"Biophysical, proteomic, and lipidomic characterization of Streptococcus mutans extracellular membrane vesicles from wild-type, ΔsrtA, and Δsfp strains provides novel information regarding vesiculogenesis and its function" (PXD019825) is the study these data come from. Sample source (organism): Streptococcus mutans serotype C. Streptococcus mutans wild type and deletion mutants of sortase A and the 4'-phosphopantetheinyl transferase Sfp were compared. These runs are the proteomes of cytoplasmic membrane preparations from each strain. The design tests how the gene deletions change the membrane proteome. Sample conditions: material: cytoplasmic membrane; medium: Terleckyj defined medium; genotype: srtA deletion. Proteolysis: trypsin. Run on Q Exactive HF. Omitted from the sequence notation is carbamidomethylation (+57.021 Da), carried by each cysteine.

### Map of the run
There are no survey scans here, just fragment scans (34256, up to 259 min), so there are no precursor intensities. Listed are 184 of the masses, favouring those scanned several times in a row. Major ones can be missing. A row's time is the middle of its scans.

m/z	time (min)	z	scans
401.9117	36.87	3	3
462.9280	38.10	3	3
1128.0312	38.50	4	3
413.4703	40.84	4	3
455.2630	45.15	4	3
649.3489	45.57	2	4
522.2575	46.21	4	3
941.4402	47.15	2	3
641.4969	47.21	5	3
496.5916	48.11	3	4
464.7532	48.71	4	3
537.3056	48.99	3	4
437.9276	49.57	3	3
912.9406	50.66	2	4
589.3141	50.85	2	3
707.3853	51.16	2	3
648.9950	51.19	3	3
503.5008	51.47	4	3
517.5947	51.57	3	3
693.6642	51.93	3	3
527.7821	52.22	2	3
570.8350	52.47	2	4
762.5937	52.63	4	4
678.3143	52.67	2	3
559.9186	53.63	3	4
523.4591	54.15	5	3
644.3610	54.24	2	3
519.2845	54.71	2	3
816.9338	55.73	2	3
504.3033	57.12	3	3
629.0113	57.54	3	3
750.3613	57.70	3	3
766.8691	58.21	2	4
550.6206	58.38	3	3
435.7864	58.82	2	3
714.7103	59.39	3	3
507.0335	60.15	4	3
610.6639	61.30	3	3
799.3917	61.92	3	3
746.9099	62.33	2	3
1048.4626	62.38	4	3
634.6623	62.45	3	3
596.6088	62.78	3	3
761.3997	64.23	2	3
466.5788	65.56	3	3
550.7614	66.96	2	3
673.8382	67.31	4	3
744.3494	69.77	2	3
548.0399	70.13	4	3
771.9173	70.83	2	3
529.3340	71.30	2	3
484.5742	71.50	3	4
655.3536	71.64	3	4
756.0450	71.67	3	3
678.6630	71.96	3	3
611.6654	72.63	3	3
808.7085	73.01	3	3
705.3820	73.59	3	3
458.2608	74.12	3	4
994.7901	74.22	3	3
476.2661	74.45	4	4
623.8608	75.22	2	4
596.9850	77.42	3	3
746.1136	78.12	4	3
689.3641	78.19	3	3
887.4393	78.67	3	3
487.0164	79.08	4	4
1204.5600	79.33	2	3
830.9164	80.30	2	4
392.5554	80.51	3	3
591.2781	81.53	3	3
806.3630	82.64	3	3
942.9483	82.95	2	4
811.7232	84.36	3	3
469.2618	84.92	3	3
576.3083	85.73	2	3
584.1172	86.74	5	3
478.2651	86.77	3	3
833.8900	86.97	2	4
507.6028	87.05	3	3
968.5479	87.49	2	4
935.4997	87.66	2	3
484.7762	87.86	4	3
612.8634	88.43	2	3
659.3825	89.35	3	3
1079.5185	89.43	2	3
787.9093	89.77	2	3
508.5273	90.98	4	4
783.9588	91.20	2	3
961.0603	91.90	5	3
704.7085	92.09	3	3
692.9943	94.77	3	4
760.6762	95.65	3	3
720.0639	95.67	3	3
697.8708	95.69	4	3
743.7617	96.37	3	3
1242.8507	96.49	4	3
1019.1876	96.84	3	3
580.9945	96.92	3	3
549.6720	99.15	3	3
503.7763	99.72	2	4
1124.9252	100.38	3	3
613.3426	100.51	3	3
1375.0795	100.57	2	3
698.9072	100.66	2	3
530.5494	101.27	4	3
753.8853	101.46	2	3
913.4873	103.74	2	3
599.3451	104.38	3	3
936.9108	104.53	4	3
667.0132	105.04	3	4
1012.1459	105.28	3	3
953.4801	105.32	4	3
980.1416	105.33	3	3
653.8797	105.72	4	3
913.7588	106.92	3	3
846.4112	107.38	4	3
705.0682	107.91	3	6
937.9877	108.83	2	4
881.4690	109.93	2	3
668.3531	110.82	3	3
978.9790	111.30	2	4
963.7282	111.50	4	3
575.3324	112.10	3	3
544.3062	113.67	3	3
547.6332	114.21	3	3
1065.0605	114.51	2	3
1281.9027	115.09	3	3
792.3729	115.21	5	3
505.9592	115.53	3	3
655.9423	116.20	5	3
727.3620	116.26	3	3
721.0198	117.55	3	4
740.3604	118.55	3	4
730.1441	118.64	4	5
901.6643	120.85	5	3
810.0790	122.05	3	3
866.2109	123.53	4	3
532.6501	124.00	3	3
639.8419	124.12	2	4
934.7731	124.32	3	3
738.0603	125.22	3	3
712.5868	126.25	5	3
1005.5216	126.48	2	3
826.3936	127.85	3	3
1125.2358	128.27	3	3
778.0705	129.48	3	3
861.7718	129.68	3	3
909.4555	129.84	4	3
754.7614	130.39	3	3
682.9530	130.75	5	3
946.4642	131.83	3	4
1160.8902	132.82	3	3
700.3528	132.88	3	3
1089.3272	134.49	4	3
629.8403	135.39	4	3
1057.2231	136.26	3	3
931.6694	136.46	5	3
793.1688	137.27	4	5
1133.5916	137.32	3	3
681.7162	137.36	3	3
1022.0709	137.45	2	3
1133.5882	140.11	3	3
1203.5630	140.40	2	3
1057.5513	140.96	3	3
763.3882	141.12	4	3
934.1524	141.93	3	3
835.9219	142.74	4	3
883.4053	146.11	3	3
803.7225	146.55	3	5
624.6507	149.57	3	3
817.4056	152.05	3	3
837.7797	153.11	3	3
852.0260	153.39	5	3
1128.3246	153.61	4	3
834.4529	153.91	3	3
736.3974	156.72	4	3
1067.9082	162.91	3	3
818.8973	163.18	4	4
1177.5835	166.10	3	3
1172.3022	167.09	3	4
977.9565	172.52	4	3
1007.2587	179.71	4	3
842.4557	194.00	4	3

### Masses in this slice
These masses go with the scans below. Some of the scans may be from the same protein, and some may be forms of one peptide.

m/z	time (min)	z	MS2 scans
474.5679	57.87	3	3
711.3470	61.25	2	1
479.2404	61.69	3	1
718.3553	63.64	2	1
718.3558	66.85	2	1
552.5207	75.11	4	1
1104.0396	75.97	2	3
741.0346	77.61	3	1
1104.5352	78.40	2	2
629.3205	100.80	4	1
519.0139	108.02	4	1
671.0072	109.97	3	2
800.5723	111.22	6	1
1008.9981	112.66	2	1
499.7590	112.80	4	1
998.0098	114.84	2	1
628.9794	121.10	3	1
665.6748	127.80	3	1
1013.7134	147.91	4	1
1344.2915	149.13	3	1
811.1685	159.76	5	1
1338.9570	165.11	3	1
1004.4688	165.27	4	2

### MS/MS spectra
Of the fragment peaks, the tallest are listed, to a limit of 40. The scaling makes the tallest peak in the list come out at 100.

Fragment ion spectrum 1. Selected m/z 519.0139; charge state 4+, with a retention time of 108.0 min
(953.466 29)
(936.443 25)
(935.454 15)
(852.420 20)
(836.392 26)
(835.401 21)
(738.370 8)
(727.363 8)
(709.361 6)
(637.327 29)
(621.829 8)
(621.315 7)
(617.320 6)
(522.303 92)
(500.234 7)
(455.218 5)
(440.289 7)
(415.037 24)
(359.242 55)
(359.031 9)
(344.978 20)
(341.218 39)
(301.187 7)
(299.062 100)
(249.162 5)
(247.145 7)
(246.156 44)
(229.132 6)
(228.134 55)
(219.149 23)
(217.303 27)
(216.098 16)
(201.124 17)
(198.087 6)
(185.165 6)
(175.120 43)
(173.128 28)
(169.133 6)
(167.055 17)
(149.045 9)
First choice: VQLVGDDFFVTNTDYLAR (prob. 99%)
Protein: Enolase (eno, Q8DTS9)
Peak identities: 173.13 [int VT-CO]; 175.12 [y1]; 198.09 [int TN-H2O]; 201.12 [int VT]; 216.10 [int TN]; 219.15 [int FV-CO]; 228.13 [b2]; 229.13 [y2-NH3]; 246.16 [y2]; 247.15 [int FV]; 341.22 [b3]; 359.24 [y3]; 440.29 [b4]; 522.30 [y4]; 637.33 [y5]; 709.36 [b7-H2O]; 727.36 [b7]; 738.37 [y6]; 835.40 [y7-NH3]; 852.42 [y7]; 935.45 [y8-H2O]; 936.44 [y8-NH3]; 953.47 [y8]

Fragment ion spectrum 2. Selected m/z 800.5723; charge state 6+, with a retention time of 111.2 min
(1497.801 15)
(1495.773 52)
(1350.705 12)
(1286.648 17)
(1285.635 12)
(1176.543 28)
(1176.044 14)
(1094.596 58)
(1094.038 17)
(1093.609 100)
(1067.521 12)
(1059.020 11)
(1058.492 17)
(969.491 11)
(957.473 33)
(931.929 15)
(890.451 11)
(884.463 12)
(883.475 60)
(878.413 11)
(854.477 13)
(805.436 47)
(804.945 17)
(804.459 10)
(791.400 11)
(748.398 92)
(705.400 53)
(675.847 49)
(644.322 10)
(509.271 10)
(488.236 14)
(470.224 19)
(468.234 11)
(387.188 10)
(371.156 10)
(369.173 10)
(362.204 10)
First choice: unknown

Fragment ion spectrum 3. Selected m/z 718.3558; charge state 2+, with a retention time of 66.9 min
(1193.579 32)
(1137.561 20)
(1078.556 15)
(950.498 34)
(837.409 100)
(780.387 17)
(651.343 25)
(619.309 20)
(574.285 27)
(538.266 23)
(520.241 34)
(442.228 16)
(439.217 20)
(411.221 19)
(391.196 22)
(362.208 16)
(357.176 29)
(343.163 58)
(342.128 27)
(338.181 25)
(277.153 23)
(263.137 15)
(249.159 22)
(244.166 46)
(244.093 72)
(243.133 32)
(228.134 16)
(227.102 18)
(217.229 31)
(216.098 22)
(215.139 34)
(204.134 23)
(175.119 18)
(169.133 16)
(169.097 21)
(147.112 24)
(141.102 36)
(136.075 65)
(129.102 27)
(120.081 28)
First choice: IEDQLGEVAE(me)YR (prob. 45%) / IEDQLGE(me)VAEYR (prob. 25%)
The doubt is over which residue is modified.
Protein: Enolase (eno, Q8DTS9), if the peptide is right
Peak identities under the best match: 136.08 [Y immonium]; 175.12 [y1]; 215.14 [a2]; 243.13 [b2]; 338.18 [y2]; 357.18 [int DQL]; 651.34 [y5]; 780.39 [y6]; 837.41 [y7]; 950.50 [y8]; 1078.56 [y9]; 1193.58 [y10]

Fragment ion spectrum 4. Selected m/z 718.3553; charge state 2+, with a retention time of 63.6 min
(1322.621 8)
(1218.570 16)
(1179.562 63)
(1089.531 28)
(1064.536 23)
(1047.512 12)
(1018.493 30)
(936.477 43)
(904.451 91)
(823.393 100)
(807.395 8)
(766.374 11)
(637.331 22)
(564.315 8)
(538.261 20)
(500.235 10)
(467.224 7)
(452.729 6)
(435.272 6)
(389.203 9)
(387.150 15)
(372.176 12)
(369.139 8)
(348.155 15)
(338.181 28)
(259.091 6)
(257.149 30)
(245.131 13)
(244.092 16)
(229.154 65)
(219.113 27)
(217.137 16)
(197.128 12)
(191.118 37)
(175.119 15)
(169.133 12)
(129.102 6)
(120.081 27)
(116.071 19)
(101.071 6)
First choice: IE(me)DQLGEVAEYR (prob. 90%)
Protein: Enolase (eno, Q8DTS9)
Peak identities: 101.07 [Q immonium]; 175.12 [y1]; 229.15 [a2]; 244.09 [int DQ]; 257.15 [b2]; 259.09 [int E(me)D]; 338.18 [y2]; 369.14 [int E(me)DQ-H2O]; 372.18 [b3]; 387.15 [int E(me)DQ]; 467.22 [y3]; 500.24 [b4]; 538.26 [y4]; 637.33 [y5]; 766.37 [y6]; 823.39 [y7]; 936.48 [y8]; 1047.51 [y9-NH3]; 1064.54 [y9]; 1179.56 [y10]; 1322.62 [y11]

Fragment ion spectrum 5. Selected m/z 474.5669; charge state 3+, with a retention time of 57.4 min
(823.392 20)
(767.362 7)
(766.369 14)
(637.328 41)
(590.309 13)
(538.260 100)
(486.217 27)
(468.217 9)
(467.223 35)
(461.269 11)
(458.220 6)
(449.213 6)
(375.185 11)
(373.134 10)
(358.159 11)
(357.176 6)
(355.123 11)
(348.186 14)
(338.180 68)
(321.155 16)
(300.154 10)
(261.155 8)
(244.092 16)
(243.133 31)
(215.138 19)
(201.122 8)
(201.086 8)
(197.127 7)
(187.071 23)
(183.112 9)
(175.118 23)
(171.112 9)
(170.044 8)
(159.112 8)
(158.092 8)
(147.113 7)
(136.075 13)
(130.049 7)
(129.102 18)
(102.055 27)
Against scan 4, the neutral mass is about 14.02 Da lighter. Shared peaks include scan 4's y1, y2, y3, y4, y5, y6 and y7. Shifted by that mass: that scan's b2 to 243.13, b3 to 358.16, b4 to 486.22.
First choice: IEDQLGEVAEYR (prob. 99%)
Protein: Enolase (eno, Q8DTS9)
Peak identities: 102.06 [E immonium]; 136.08 [Y immonium]; 158.09 [y1-NH3]; 171.11 [int LG]; 175.12 [y1]; 187.07 [int GE]; 201.09 [int AE]; 215.14 [a2]; 243.13 [b2]; 244.09 [int DQ]; 300.15 [int LGE]; 321.16 [y2-NH3]; 338.18 [y2]; 355.12 [int EDQ-H2O]; 357.18 [int DQL]; 358.16 [b3]; 373.13 [int EDQ]; 449.21 [y3-H2O]; 458.22 [a4]; 467.22 [y3]; 486.22 [b4]; 538.26 [y4]; 637.33 [y5]; 766.37 [y6]; 823.39 [y7]

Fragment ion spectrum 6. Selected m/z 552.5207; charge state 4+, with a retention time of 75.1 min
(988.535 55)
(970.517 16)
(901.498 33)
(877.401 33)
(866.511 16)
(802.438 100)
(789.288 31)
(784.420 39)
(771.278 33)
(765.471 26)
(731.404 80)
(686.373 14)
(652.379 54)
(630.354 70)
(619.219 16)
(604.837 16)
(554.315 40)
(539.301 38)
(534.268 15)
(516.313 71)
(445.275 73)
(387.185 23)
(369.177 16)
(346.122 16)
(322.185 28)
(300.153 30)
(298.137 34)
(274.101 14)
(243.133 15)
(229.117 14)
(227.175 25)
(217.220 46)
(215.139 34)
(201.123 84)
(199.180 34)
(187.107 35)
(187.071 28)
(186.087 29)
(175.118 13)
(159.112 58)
First choice: SGETEDSTIADISVATNAGQIK (prob. 90%)
Protein: Enolase (eno, Q8DTS9)
Peak identities: 159.11 [int SV-CO]; 186.09 [int NA]; 187.07 [int GE]; 187.11 [int SV]; 201.12 [int IS]; 215.14 [int TI]; 229.12 [int DI]; 274.10 [b3]; 300.15 [int IAD]; 346.12 [int TED]; 387.19 [int ADIS]; 445.28 [y4]; 516.31 [y5]; 619.22 [b6]; 630.35 [y6]; 731.40 [y7]; 784.42 [y8-H2O]; 789.29 [b8-H2O]; 802.44 [y8]; 901.50 [y9]; 970.52 [y10-H2O]; 988.54 [y10]

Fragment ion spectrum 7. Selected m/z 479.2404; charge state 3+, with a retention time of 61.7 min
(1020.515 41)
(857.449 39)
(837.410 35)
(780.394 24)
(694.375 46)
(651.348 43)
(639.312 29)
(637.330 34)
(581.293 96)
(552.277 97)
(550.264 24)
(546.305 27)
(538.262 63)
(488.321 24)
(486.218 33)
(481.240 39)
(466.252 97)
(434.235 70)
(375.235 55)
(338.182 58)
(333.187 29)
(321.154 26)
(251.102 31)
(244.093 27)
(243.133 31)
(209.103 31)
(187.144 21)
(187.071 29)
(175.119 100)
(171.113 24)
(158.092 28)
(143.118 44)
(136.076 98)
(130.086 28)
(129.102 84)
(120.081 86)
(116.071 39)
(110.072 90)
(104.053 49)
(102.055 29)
Against scan 5, the neutral mass is about 14.02 Da heavier. The peaks in common include scan 5's b2, b4, y1 and y2. Shifted by that mass: scan 5's y3 to 481.24, y4 to 552.28, y5 to 651.35, y6 to 780.39, y7 to 837.41.
First choice: IEDQLGEVAE(me)YR (prob. 90%)
Protein: Enolase (eno, Q8DTS9)
Peak identities: 102.06 [E immonium]; 136.08 [Y immonium]; 158.09 [y1-NH3]; 175.12 [y1]; 243.13 [b2]; 321.15 [y2-NH3]; 338.18 [y2]; 481.24 [y3]; 486.22 [b4]; 552.28 [y4]; 581.29 [b5-H2O]; 651.35 [y5]; 780.39 [y6]; 837.41 [y7]

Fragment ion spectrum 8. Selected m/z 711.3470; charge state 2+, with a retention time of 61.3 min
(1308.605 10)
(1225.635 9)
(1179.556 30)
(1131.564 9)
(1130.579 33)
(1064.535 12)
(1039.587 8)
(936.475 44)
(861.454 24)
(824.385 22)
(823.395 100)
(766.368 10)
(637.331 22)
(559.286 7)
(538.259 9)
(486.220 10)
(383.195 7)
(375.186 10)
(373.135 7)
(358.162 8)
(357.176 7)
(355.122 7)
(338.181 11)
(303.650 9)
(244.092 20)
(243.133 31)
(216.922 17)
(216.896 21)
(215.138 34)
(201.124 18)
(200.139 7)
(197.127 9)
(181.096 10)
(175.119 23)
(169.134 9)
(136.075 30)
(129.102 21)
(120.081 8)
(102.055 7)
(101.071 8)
The same neutral mass as scan 5, in a different charge state, but 4 min later. Shared peaks include that scan's b3, b4, y1, y2, y4, y5, y6 and y7.
First choice: IEDQLGEVAEYR (prob. 99%)
Protein: Enolase (eno, Q8DTS9)
Peak identities: 101.07 [Q immonium]; 102.06 [E immonium]; 136.08 [Y immonium]; 175.12 [y1]; 215.14 [a2]; 243.13 [b2]; 244.09 [int DQ]; 338.18 [y2]; 355.12 [int EDQ-H2O]; 357.18 [int DQL]; 358.16 [b3]; 373.14 [int EDQ]; 486.22 [b4]; 538.26 [y4]; 637.33 [y5]; 766.37 [y6]; 823.40 [y7]; 936.48 [y8]; 1064.54 [y9]; 1179.56 [y10]; 1308.61 [y11]

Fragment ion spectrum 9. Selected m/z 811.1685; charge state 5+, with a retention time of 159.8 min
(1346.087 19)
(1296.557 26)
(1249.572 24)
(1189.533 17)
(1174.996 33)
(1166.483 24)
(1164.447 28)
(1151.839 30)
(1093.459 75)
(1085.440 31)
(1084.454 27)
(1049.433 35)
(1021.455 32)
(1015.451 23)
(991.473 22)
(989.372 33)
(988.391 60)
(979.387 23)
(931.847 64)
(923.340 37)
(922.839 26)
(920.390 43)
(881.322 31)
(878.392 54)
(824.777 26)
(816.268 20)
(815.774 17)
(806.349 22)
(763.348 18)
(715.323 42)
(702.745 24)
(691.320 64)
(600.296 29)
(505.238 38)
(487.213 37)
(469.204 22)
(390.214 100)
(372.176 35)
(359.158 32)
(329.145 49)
First choice: SAAEQIDYIEELVNKYPIITIEDAMDENDWDGWK with a potassium ion in place of a proton (+37.956 Da); the site is not settled (prob. 90%)
Protein: Enolase (eno, Q8DTS9)
Peak identities: 329.15 [int AEQ]; 359.16 [b4]; 372.18 [int IEE]; 390.21 [y3]; 469.20 [b5-H2O]; 487.21 [b5]; 505.24 [y4]; 600.30 [b6]; 691.32 [y5]; 715.32 [b7]; 806.35 [y6]; 815.77 [y13-H2O(2+)]; 816.27 [y13-NH3(2+)]; 824.78 [y13(2+)]; 878.39 [b8]; 881.32 [y14(2+)]; 920.39 [y7]; 922.84 [y15-H2O(2+)]; 923.34 [y15-NH3(2+)]; 931.85 [y15(2+)]; 979.39 [y16-H2O(2+)]; 988.39 [y16(2+)]; 991.47 [b9]; 1049.43 [y8]; 1084.45 [y18-H2O(2+)]; 1093.46 [y18(2+)]; 1164.45 [y9]; 1166.48 [y19-NH3(2+)]; 1175.00 [y19(2+)]; 1249.57 [b11]

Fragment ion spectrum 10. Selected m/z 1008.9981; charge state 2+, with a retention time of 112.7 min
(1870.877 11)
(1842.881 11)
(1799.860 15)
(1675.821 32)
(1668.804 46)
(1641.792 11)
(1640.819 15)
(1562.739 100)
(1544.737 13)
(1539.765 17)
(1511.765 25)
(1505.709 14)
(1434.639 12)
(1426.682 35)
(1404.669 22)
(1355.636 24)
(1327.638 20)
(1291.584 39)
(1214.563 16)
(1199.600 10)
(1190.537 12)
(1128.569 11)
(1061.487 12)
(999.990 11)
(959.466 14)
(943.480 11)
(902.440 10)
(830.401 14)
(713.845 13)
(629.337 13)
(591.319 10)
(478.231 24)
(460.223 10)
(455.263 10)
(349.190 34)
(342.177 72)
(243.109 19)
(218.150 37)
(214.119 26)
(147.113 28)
First choice: VNQIGTLTETFEAIEMAK plus a sodium ion in place of a proton (+21.982 Da), site not determined (prob. 90%)
Protein: Enolase (eno, Q8DTS9)
Peak identities: 147.11 [y1]; 214.12 [b2]; 218.15 [y2]; 243.11 [int NQ]; 342.18 [b3]; 349.19 [y3]; 455.26 [b4]; 460.22 [y4-H2O]; 478.23 [y4]; 591.32 [y5]; 902.44 [y16(2+)]; 959.47 [y17(2+)]; 999.99 [parent-H2O(2+)]; 1061.49 [y9]; 1190.54 [y10]; 1291.58 [y11]; 1355.64 [b12]; 1404.67 [y12]; 1426.68 [b13]; 1505.71 [y13]; 1511.77 [a14]; 1539.77 [b14]; 1544.74 [y14-H2O]; 1562.74 [y14]; 1640.82 [a15]; 1668.80 [b15]; 1675.82 [y15]; 1799.86 [b16]; 1842.88 [a17]; 1870.88 [b17]

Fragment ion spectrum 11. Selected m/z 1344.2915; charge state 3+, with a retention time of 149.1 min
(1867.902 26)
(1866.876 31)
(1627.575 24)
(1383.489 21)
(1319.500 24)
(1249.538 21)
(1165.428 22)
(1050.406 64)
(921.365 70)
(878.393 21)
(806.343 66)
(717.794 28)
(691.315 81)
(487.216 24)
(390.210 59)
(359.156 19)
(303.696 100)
Relative to scan 9, the neutral mass is about 20.95 Da lighter. Recurring here: that scan's b4, b5, b8, y3, y5 and y6.
First choice: SAAEQIDYIEELVNKYPIITIEDAM(ox)DEN(deam)DWDGWK (prob. 90%)
Protein: Enolase (eno, Q8DTS9)
Peak identities: 359.16 [b4]; 390.21 [y3]; 487.22 [b5]; 691.32 [y5]; 806.34 [y6]; 878.39 [b8]; 921.37 [y7]; 1050.41 [y8]; 1165.43 [y9]; 1249.54 [b11]; 1319.50 [y11-CH4SO]; 1383.49 [y11]; 1627.58 [y13]; 1866.88 [b16]

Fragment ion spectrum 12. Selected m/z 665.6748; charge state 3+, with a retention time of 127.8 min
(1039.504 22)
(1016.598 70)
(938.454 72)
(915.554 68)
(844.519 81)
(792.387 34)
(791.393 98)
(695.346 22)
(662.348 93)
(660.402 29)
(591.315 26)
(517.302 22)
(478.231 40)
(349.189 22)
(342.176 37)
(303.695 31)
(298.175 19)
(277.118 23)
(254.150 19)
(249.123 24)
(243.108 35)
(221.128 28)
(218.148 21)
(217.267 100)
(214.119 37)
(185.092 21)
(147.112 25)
Relative to scan 10, the neutral mass is about 21.98 Da lighter. The peaks in common include that scan's b2, b3, y1, y2, y3, y4 and y5. Moved by the same mass: that scan's y9 to 1039.50.
First choice: VNQIGTLTETFEAIEMAK (prob. 99%)
Protein: Enolase (eno, Q8DTS9)
Peak identities: 147.11 [y1]; 214.12 [b2]; 218.15 [y2]; 221.13 [int TF-CO]; 243.11 [int NQ]; 249.12 [int TF]; 277.12 [int FE]; 342.18 [b3]; 349.19 [y3]; 478.23 [y4]; 591.32 [y5]; 662.35 [y6]; 791.39 [y7]; 938.45 [y8]; 1039.50 [y9]

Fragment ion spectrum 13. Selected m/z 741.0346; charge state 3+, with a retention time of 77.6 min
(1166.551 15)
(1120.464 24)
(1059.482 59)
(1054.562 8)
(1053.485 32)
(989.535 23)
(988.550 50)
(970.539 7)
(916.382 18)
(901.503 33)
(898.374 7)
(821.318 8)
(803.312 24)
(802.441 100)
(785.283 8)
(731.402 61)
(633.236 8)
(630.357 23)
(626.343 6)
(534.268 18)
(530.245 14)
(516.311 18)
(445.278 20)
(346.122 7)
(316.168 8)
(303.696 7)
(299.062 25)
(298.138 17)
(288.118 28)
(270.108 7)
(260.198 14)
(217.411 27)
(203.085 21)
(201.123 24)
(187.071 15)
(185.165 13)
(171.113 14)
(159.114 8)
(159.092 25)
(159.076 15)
Relative to scan 6, the neutral mass is about 14.03 Da heavier. Recurring here: that scan's y4, y5, y6, y7, y8, y9 and y10. Shifted by that mass: scan 6's b6 to 633.24.
First choice: SGE(me)TEDSTIADISVATNAGQIK (prob. 70%)
Protein: Enolase (eno, Q8DTS9), if the peptide is right
Peak identities: 159.08 [int AD-CO]; 171.11 [int VA]; 187.07 [int AD]; 201.12 [int IS]; 260.20 [y2]; 270.11 [b3-H2O]; 288.12 [b3]; 346.12 [int TED]; 445.28 [y4]; 516.31 [y5]; 630.36 [y6]; 633.24 [b6]; 731.40 [y7]; 802.44 [y8]; 803.31 [b8-H2O]; 821.32 [b8]; 901.50 [y9]; 916.38 [b9-H2O]; 970.54 [y10-H2O]; 988.55 [y10]; 1120.46 [b11]

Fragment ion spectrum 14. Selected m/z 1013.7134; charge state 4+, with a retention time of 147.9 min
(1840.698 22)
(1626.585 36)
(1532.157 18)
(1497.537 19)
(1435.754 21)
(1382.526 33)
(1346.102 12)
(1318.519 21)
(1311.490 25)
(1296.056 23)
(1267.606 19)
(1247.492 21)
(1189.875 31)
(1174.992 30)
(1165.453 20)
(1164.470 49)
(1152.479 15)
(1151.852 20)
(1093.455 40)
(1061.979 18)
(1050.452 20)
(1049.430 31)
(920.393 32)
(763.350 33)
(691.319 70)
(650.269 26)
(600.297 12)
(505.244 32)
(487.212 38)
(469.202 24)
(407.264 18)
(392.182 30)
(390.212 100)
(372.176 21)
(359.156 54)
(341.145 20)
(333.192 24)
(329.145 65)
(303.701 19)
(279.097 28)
First choice: no confident match

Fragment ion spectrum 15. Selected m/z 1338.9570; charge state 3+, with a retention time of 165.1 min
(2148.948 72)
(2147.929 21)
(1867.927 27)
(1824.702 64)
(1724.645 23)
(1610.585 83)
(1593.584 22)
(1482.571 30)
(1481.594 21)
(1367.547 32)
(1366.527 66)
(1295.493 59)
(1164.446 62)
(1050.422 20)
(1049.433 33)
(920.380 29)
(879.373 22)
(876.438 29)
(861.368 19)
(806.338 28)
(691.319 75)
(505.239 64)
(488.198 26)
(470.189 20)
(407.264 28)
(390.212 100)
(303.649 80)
Compared with scan 11, the neutral mass is about 16.00 Da lighter. The peaks in common include scan 11's y3, y5 and y6.
First choice: SAAEQ(deam)IDYIEELVNKYPIITIEDAMDENDWDGWK (prob. 85%)
Protein: Enolase (eno, Q8DTS9)
Peak identities: 390.21 [y3]; 470.19 [b5-H2O]; 488.20 [b5]; 505.24 [y4]; 691.32 [y5]; 806.34 [y6]; 861.37 [b8-H2O]; 879.37 [b8]; 920.38 [y7]; 1049.43 [y8]; 1164.45 [y9]; 1295.49 [y10]; 1366.53 [y11]; 1593.58 [y13-NH3]; 1610.59 [y13]; 1824.70 [y15]; 1867.93 [b16]; 2147.93 [y18]

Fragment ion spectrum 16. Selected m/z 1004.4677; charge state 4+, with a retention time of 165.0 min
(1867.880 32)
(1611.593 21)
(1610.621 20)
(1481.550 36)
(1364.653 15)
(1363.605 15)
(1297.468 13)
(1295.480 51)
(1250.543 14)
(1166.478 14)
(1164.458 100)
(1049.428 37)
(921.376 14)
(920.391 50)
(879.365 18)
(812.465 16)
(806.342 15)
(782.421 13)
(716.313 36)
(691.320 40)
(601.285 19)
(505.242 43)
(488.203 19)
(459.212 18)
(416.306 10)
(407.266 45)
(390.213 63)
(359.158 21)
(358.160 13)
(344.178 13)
Same neutral mass as scan 15, in a different charge state and at about the same time. Shared peaks include scan 15's y3, y4, y5, y6, y7, y8, y9 and y10.
First choice: SAAEQ(deam)IDYIEELVNKYPIITIEDAMDENDWDGWK (prob. 98%)
Protein: Enolase (eno, Q8DTS9)
Peak identities: 358.16 [int Q(deam)ID]; 359.16 [b4]; 390.21 [y3]; 459.21 [int TIED]; 488.20 [b5]; 505.24 [y4]; 601.29 [b6]; 691.32 [y5]; 716.31 [b7]; 806.34 [y6]; 879.37 [b8]; 920.39 [y7]; 1049.43 [y8]; 1164.46 [y9]; 1250.54 [b11]; 1295.48 [y10]; 1363.61 [b12]; 1481.55 [y12]; 1610.62 [y13]; 1867.88 [b16]

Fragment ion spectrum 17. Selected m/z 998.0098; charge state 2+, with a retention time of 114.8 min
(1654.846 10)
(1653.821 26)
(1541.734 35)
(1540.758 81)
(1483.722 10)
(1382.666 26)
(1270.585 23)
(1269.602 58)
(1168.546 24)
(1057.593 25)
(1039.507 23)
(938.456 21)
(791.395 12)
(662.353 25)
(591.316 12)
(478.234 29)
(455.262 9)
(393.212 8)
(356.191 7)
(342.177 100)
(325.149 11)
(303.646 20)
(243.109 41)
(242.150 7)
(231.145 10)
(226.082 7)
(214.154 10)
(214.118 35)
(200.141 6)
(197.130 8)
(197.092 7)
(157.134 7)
The same neutral mass as scan 12, at another charge, but 13 min earlier. The peaks in common include scan 12's b2, b3, y4, y5, y6, y7, y8 and y9.
First choice: VNQIGTLTETFEAIEMAK (prob. 99%)
Protein: Enolase (eno, Q8DTS9)
Peak identities: 197.09 [b2-NH3]; 200.14 [y2-H2O]; 214.12 [b2]; 214.15 [int QI-CO]; 242.15 [int QI]; 243.11 [int NQ]; 325.15 [b3-NH3]; 342.18 [b3]; 356.19 [int NQI]; 455.26 [b4]; 478.23 [y4]; 591.32 [y5]; 662.35 [y6]; 791.40 [y7]; 938.46 [y8]; 1039.51 [y9]; 1168.55 [y10]; 1269.60 [y11]; 1382.67 [y12]; 1483.72 [y13]; 1540.76 [y14]; 1653.82 [y15]

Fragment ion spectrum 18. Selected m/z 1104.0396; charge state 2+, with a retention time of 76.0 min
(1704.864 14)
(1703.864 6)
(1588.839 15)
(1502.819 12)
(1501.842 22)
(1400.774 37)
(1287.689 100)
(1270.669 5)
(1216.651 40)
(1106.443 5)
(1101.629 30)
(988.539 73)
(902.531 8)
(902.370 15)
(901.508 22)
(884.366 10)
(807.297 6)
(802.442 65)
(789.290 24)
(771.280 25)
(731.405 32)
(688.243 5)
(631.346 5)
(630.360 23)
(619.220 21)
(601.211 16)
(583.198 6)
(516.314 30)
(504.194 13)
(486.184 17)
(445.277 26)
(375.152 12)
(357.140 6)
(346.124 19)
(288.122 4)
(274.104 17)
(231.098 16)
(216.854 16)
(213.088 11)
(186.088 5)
The same neutral mass as scan 6, at another charge. Recurring here: scan 6's b6, y4, y5, y6, y7, y8, y9 and y10.
First choice: SGETEDSTIADISVATNAGQIK (prob. 99%)
Protein: Enolase (eno, Q8DTS9)
Peak identities: 186.09 [int NA]; 213.09 [int ET-H2O]; 231.10 [int ET]; 274.10 [b3]; 288.12 [int GET]; 346.12 [int TED]; 357.14 [b4-H2O]; 375.15 [b4]; 445.28 [y4]; 486.18 [b5-H2O]; 504.19 [b5]; 516.31 [y5]; 601.21 [b6-H2O]; 619.22 [b6]; 630.36 [y6]; 688.24 [b7-H2O]; 731.41 [y7]; 789.29 [b8-H2O]; 802.44 [y8]; 807.30 [b8]; 901.51 [y9]; 902.37 [b9-H2O]; 988.54 [y10]; 1101.63 [y11]; 1106.44 [b11]; 1216.65 [y12]; 1270.67 [y13-NH3]; 1287.69 [y13]; 1400.77 [y14]; 1501.84 [y15]; 1588.84 [y16]; 1703.86 [y17]

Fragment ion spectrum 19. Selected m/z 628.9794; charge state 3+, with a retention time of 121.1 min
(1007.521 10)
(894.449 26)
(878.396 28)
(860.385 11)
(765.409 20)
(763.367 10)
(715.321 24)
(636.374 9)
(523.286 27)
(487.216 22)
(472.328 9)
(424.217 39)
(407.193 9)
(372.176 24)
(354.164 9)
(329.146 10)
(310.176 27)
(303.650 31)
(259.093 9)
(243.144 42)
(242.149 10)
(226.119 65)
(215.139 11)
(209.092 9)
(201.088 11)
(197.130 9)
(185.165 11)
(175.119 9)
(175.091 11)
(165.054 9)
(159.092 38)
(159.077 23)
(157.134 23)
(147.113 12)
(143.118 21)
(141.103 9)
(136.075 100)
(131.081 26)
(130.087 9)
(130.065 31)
Against scan 9, this peptide measures about 2166.89 Da lighter. Shared peaks include scan 9's b5, b7 and b8.
First choice: SAAEQIDYIEELVNKY (prob. 99%)
Protein: Enolase (eno, Q8DTS9)
Peak identities: 131.08 [a2]; 136.08 [Y immonium]; 159.08 [b2]; 201.09 [int AE]; 242.15 [int QI]; 243.14 [int NK]; 259.09 [int EE]; 310.18 [y2]; 329.15 [int AEQ]; 354.16 [int IEE-H2O]; 372.18 [int IEE]; 407.19 [y3-NH3]; 424.22 [y3]; 487.22 [b5]; 523.29 [y4]; 636.37 [y5]; 715.32 [b7]; 765.41 [y6]; 860.39 [b8-H2O]; 878.40 [b8]; 894.45 [y7]

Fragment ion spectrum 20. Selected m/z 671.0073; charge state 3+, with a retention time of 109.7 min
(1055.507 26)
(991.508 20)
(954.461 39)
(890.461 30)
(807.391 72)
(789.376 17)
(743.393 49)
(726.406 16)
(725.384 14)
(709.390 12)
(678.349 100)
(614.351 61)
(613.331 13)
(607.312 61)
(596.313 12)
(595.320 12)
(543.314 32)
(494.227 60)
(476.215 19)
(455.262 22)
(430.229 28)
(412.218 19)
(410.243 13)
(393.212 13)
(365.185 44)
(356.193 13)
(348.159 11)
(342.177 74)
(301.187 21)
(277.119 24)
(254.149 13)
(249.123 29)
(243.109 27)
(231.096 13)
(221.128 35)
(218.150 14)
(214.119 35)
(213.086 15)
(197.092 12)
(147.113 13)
Against scan 17, the neutral mass is about 16.00 Da heavier. Recurring here: scan 17's b2, b3 and b4. Shifted by that mass: scan 17's y4 to 494.23, y5 to 607.31, y6 to 678.35, y7 to 807.39, y8 to 954.46.
First choice: VNQIGTLTETFEAIEM(ox)AK (prob. 99%)
Protein: Enolase (eno, Q8DTS9)
Peak identities: 147.11 [y1]; 197.09 [b2-NH3]; 213.09 [int TE-H2O]; 214.12 [b2]; 218.15 [y2]; 221.13 [int TF-CO]; 231.10 [int TE]; 243.11 [int NQ]; 249.12 [int TF]; 277.12 [int FE]; 301.19 [y3-CH4SO]; 342.18 [b3]; 348.16 [y3-NH3]; 356.19 [int NQI]; 365.19 [y3]; 430.23 [y4-CH4SO]; 455.26 [b4]; 476.22 [y4-H2O]; 494.23 [y4]; 543.31 [y5-CH4SO]; 595.32 [b6-H2O]; 607.31 [y5]; 613.33 [b6]; 614.35 [y6-CH4SO]; 678.35 [y6]; 709.39 [b7-NH3]; 743.39 [y7-CH4SO]; 789.38 [y7-H2O]; 807.39 [y7]; 890.46 [y8-CH4SO]; 954.46 [y8]; 991.51 [y9-CH4SO]; 1055.51 [y9]

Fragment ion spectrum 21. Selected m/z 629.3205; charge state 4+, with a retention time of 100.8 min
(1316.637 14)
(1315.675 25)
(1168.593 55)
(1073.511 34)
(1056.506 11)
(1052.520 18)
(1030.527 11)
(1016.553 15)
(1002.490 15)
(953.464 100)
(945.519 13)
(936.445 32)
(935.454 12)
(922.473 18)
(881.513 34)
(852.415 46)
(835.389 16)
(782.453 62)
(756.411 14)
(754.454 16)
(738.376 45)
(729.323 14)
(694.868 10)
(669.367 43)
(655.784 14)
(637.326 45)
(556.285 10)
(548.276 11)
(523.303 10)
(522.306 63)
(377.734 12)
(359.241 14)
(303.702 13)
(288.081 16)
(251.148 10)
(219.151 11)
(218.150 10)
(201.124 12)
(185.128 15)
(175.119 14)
Against scan 1, the neutral mass is about 441.23 Da heavier. Recurring here: that scan's y1, y3, y4, y5, y6, y7 and y8. Moved by the same mass: that scan's b2 to 669.37 (b6 here), b3 to 782.45 (b7 here), b4 to 881.51 (b8 here), b7 to 1168.59 (b11 here).
First choice: LGDRVQLVGDDFFVTNTDYLAR (prob. 99%)
Protein: Enolase (eno, Q8DTS9)
Peak identities: 175.12 [y1]; 185.13 [int LA]; 201.12 [int VT]; 288.08 [int GDD]; 359.24 [y3]; 522.31 [y4]; 523.30 [b5-H2O]; 637.33 [y5]; 669.37 [b6]; 738.38 [y6]; 754.45 [a7]; 782.45 [b7]; 835.39 [y7-NH3]; 852.42 [y7]; 881.51 [b8]; 935.45 [y8-H2O]; 936.45 [y8-NH3]; 953.46 [y8]; 1052.52 [y9]; 1168.59 [b11]; 1315.68 [b12]

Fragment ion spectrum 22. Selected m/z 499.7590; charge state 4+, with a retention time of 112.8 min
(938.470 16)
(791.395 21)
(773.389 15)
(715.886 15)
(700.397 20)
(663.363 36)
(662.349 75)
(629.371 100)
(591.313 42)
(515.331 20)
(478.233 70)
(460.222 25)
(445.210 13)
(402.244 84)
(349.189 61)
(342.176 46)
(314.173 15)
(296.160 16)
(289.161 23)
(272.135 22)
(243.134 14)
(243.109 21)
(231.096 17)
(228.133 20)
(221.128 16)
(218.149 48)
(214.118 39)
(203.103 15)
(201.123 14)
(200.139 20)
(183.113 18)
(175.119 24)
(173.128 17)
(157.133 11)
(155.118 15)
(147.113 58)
First choice: VNQIGTLTETFEAIEMAK at M+1 (prob. 99%)
Protein: Enolase (eno, Q8DTS9)
Peak identities: 147.11 [y1]; 200.14 [y2-H2O]; 201.12 [y2-NH3]; 203.10 [int TE-CO]; 214.12 [b2]; 218.15 [y2]; 231.10 [int TE]; 243.11 [int NQ]; 243.13 [int IE]; 296.16 [y5(2+)]; 314.17 [int EAI]; 342.18 [b3]; 349.19 [y3]; 445.21 [int AIEM]; 460.22 [y4-H2O]; 478.23 [y4]; 591.31 [y5]; 662.35 [y6]; 773.39 [y7-H2O]; 791.40 [y7]; 938.47 [y8]

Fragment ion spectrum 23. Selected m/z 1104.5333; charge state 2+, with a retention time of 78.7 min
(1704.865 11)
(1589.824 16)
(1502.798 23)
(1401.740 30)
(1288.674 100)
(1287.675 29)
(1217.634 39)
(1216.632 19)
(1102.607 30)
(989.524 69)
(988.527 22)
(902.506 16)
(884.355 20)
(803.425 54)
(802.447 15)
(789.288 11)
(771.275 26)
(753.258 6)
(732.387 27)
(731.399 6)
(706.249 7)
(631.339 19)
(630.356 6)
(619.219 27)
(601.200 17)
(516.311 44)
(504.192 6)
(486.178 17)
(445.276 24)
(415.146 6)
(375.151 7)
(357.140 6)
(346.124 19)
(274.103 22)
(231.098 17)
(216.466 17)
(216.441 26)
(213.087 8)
Against scan 18, the neutral mass is about 0.99 Da heavier. Shared peaks include scan 18's b3, b4, b5, b6, y4 and y5. Shifted by that mass: that scan's y6 to 631.34, y7 to 732.39, y8 to 803.43, y10 to 989.52, y11 to 1102.61.
First choice: SGETEDSTIADISVATN(deam)AGQIK (prob. 98%)
Protein: Enolase (eno, Q8DTS9)
Peak identities: 213.09 [int ET-H2O]; 231.10 [int ET]; 274.10 [b3]; 346.12 [int TED]; 357.14 [b4-H2O]; 375.15 [b4]; 445.28 [y4]; 486.18 [b5-H2O]; 504.19 [b5]; 516.31 [y5]; 619.22 [b6]; 631.34 [y6]; 706.25 [b7]; 732.39 [y7]; 789.29 [b8-H2O]; 803.43 [y8]; 989.52 [y10]; 1102.61 [y11]; 1217.63 [y12]; 1288.67 [y13]; 1502.80 [y15]; 1589.82 [y16]; 1704.87 [y17]

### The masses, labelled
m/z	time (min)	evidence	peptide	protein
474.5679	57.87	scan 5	IEDQLGEVAEYR	eno
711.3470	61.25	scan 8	IEDQLGEVAEYR	eno
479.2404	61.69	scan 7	IEDQLGEVAE(me)YR	eno
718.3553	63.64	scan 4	IE(me)DQLGEVAEYR	eno
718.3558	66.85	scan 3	IEDQLGEVAE(me)YR (only a guess)	eno, if the peptide is right
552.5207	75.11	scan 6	SGETEDSTIADISVATNAGQIK	eno
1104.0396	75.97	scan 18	SGETEDSTIADISVATNAGQIK	eno
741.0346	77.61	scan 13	SGE(me)TEDSTIADISVATNAGQIK (uncertain)	eno, if the peptide is right
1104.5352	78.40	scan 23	SGETEDSTIADISVATN(deam)AGQIK	eno
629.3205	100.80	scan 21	LGDRVQLVGDDFFVTNTDYLAR	eno
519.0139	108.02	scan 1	VQLVGDDFFVTNTDYLAR	eno
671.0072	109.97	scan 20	VNQIGTLTETFEAIEM(ox)AK	eno
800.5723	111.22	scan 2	no label	-
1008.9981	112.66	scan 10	VNQIGTLTETFEAIEMAK + a sodium ion in place of a proton (+21.982 Da) (site open)	eno
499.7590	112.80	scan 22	VNQIGTLTETFEAIEMAK at M+1	eno
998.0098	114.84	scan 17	VNQIGTLTETFEAIEMAK	eno
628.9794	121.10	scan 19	SAAEQIDYIEELVNKY	eno
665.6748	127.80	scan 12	VNQIGTLTETFEAIEMAK	eno
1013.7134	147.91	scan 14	no label	-
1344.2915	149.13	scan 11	SAAEQIDYIEELVNKYPIITIEDAM(ox)DEN(deam)DWDGWK	eno
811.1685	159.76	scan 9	SAAEQIDYIEELVNKYPIITIEDAMDENDWDGWK with a potassium ion in place of a proton (+37.956 Da); the site is not settled	eno
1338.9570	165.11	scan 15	SAAEQ(deam)IDYIEELVNKYPIITIEDAMDENDWDGWK	eno
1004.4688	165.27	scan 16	SAAEQ(deam)IDYIEELVNKYPIITIEDAMDENDWDGWK	eno

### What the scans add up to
- Scans 1, 4, 5, 6, 7, 8, 9, 10, 11, 12, 15, 16, 17, 18, 19, 20, 21, 22 and 23: 7 peptides of Enolase (eno, Q8DTS9). These scans cover residues 268-301, 307-328, 342-359, 371-392 and 411-422 of its 432 residues. Scans 3 and 13 may belong here too.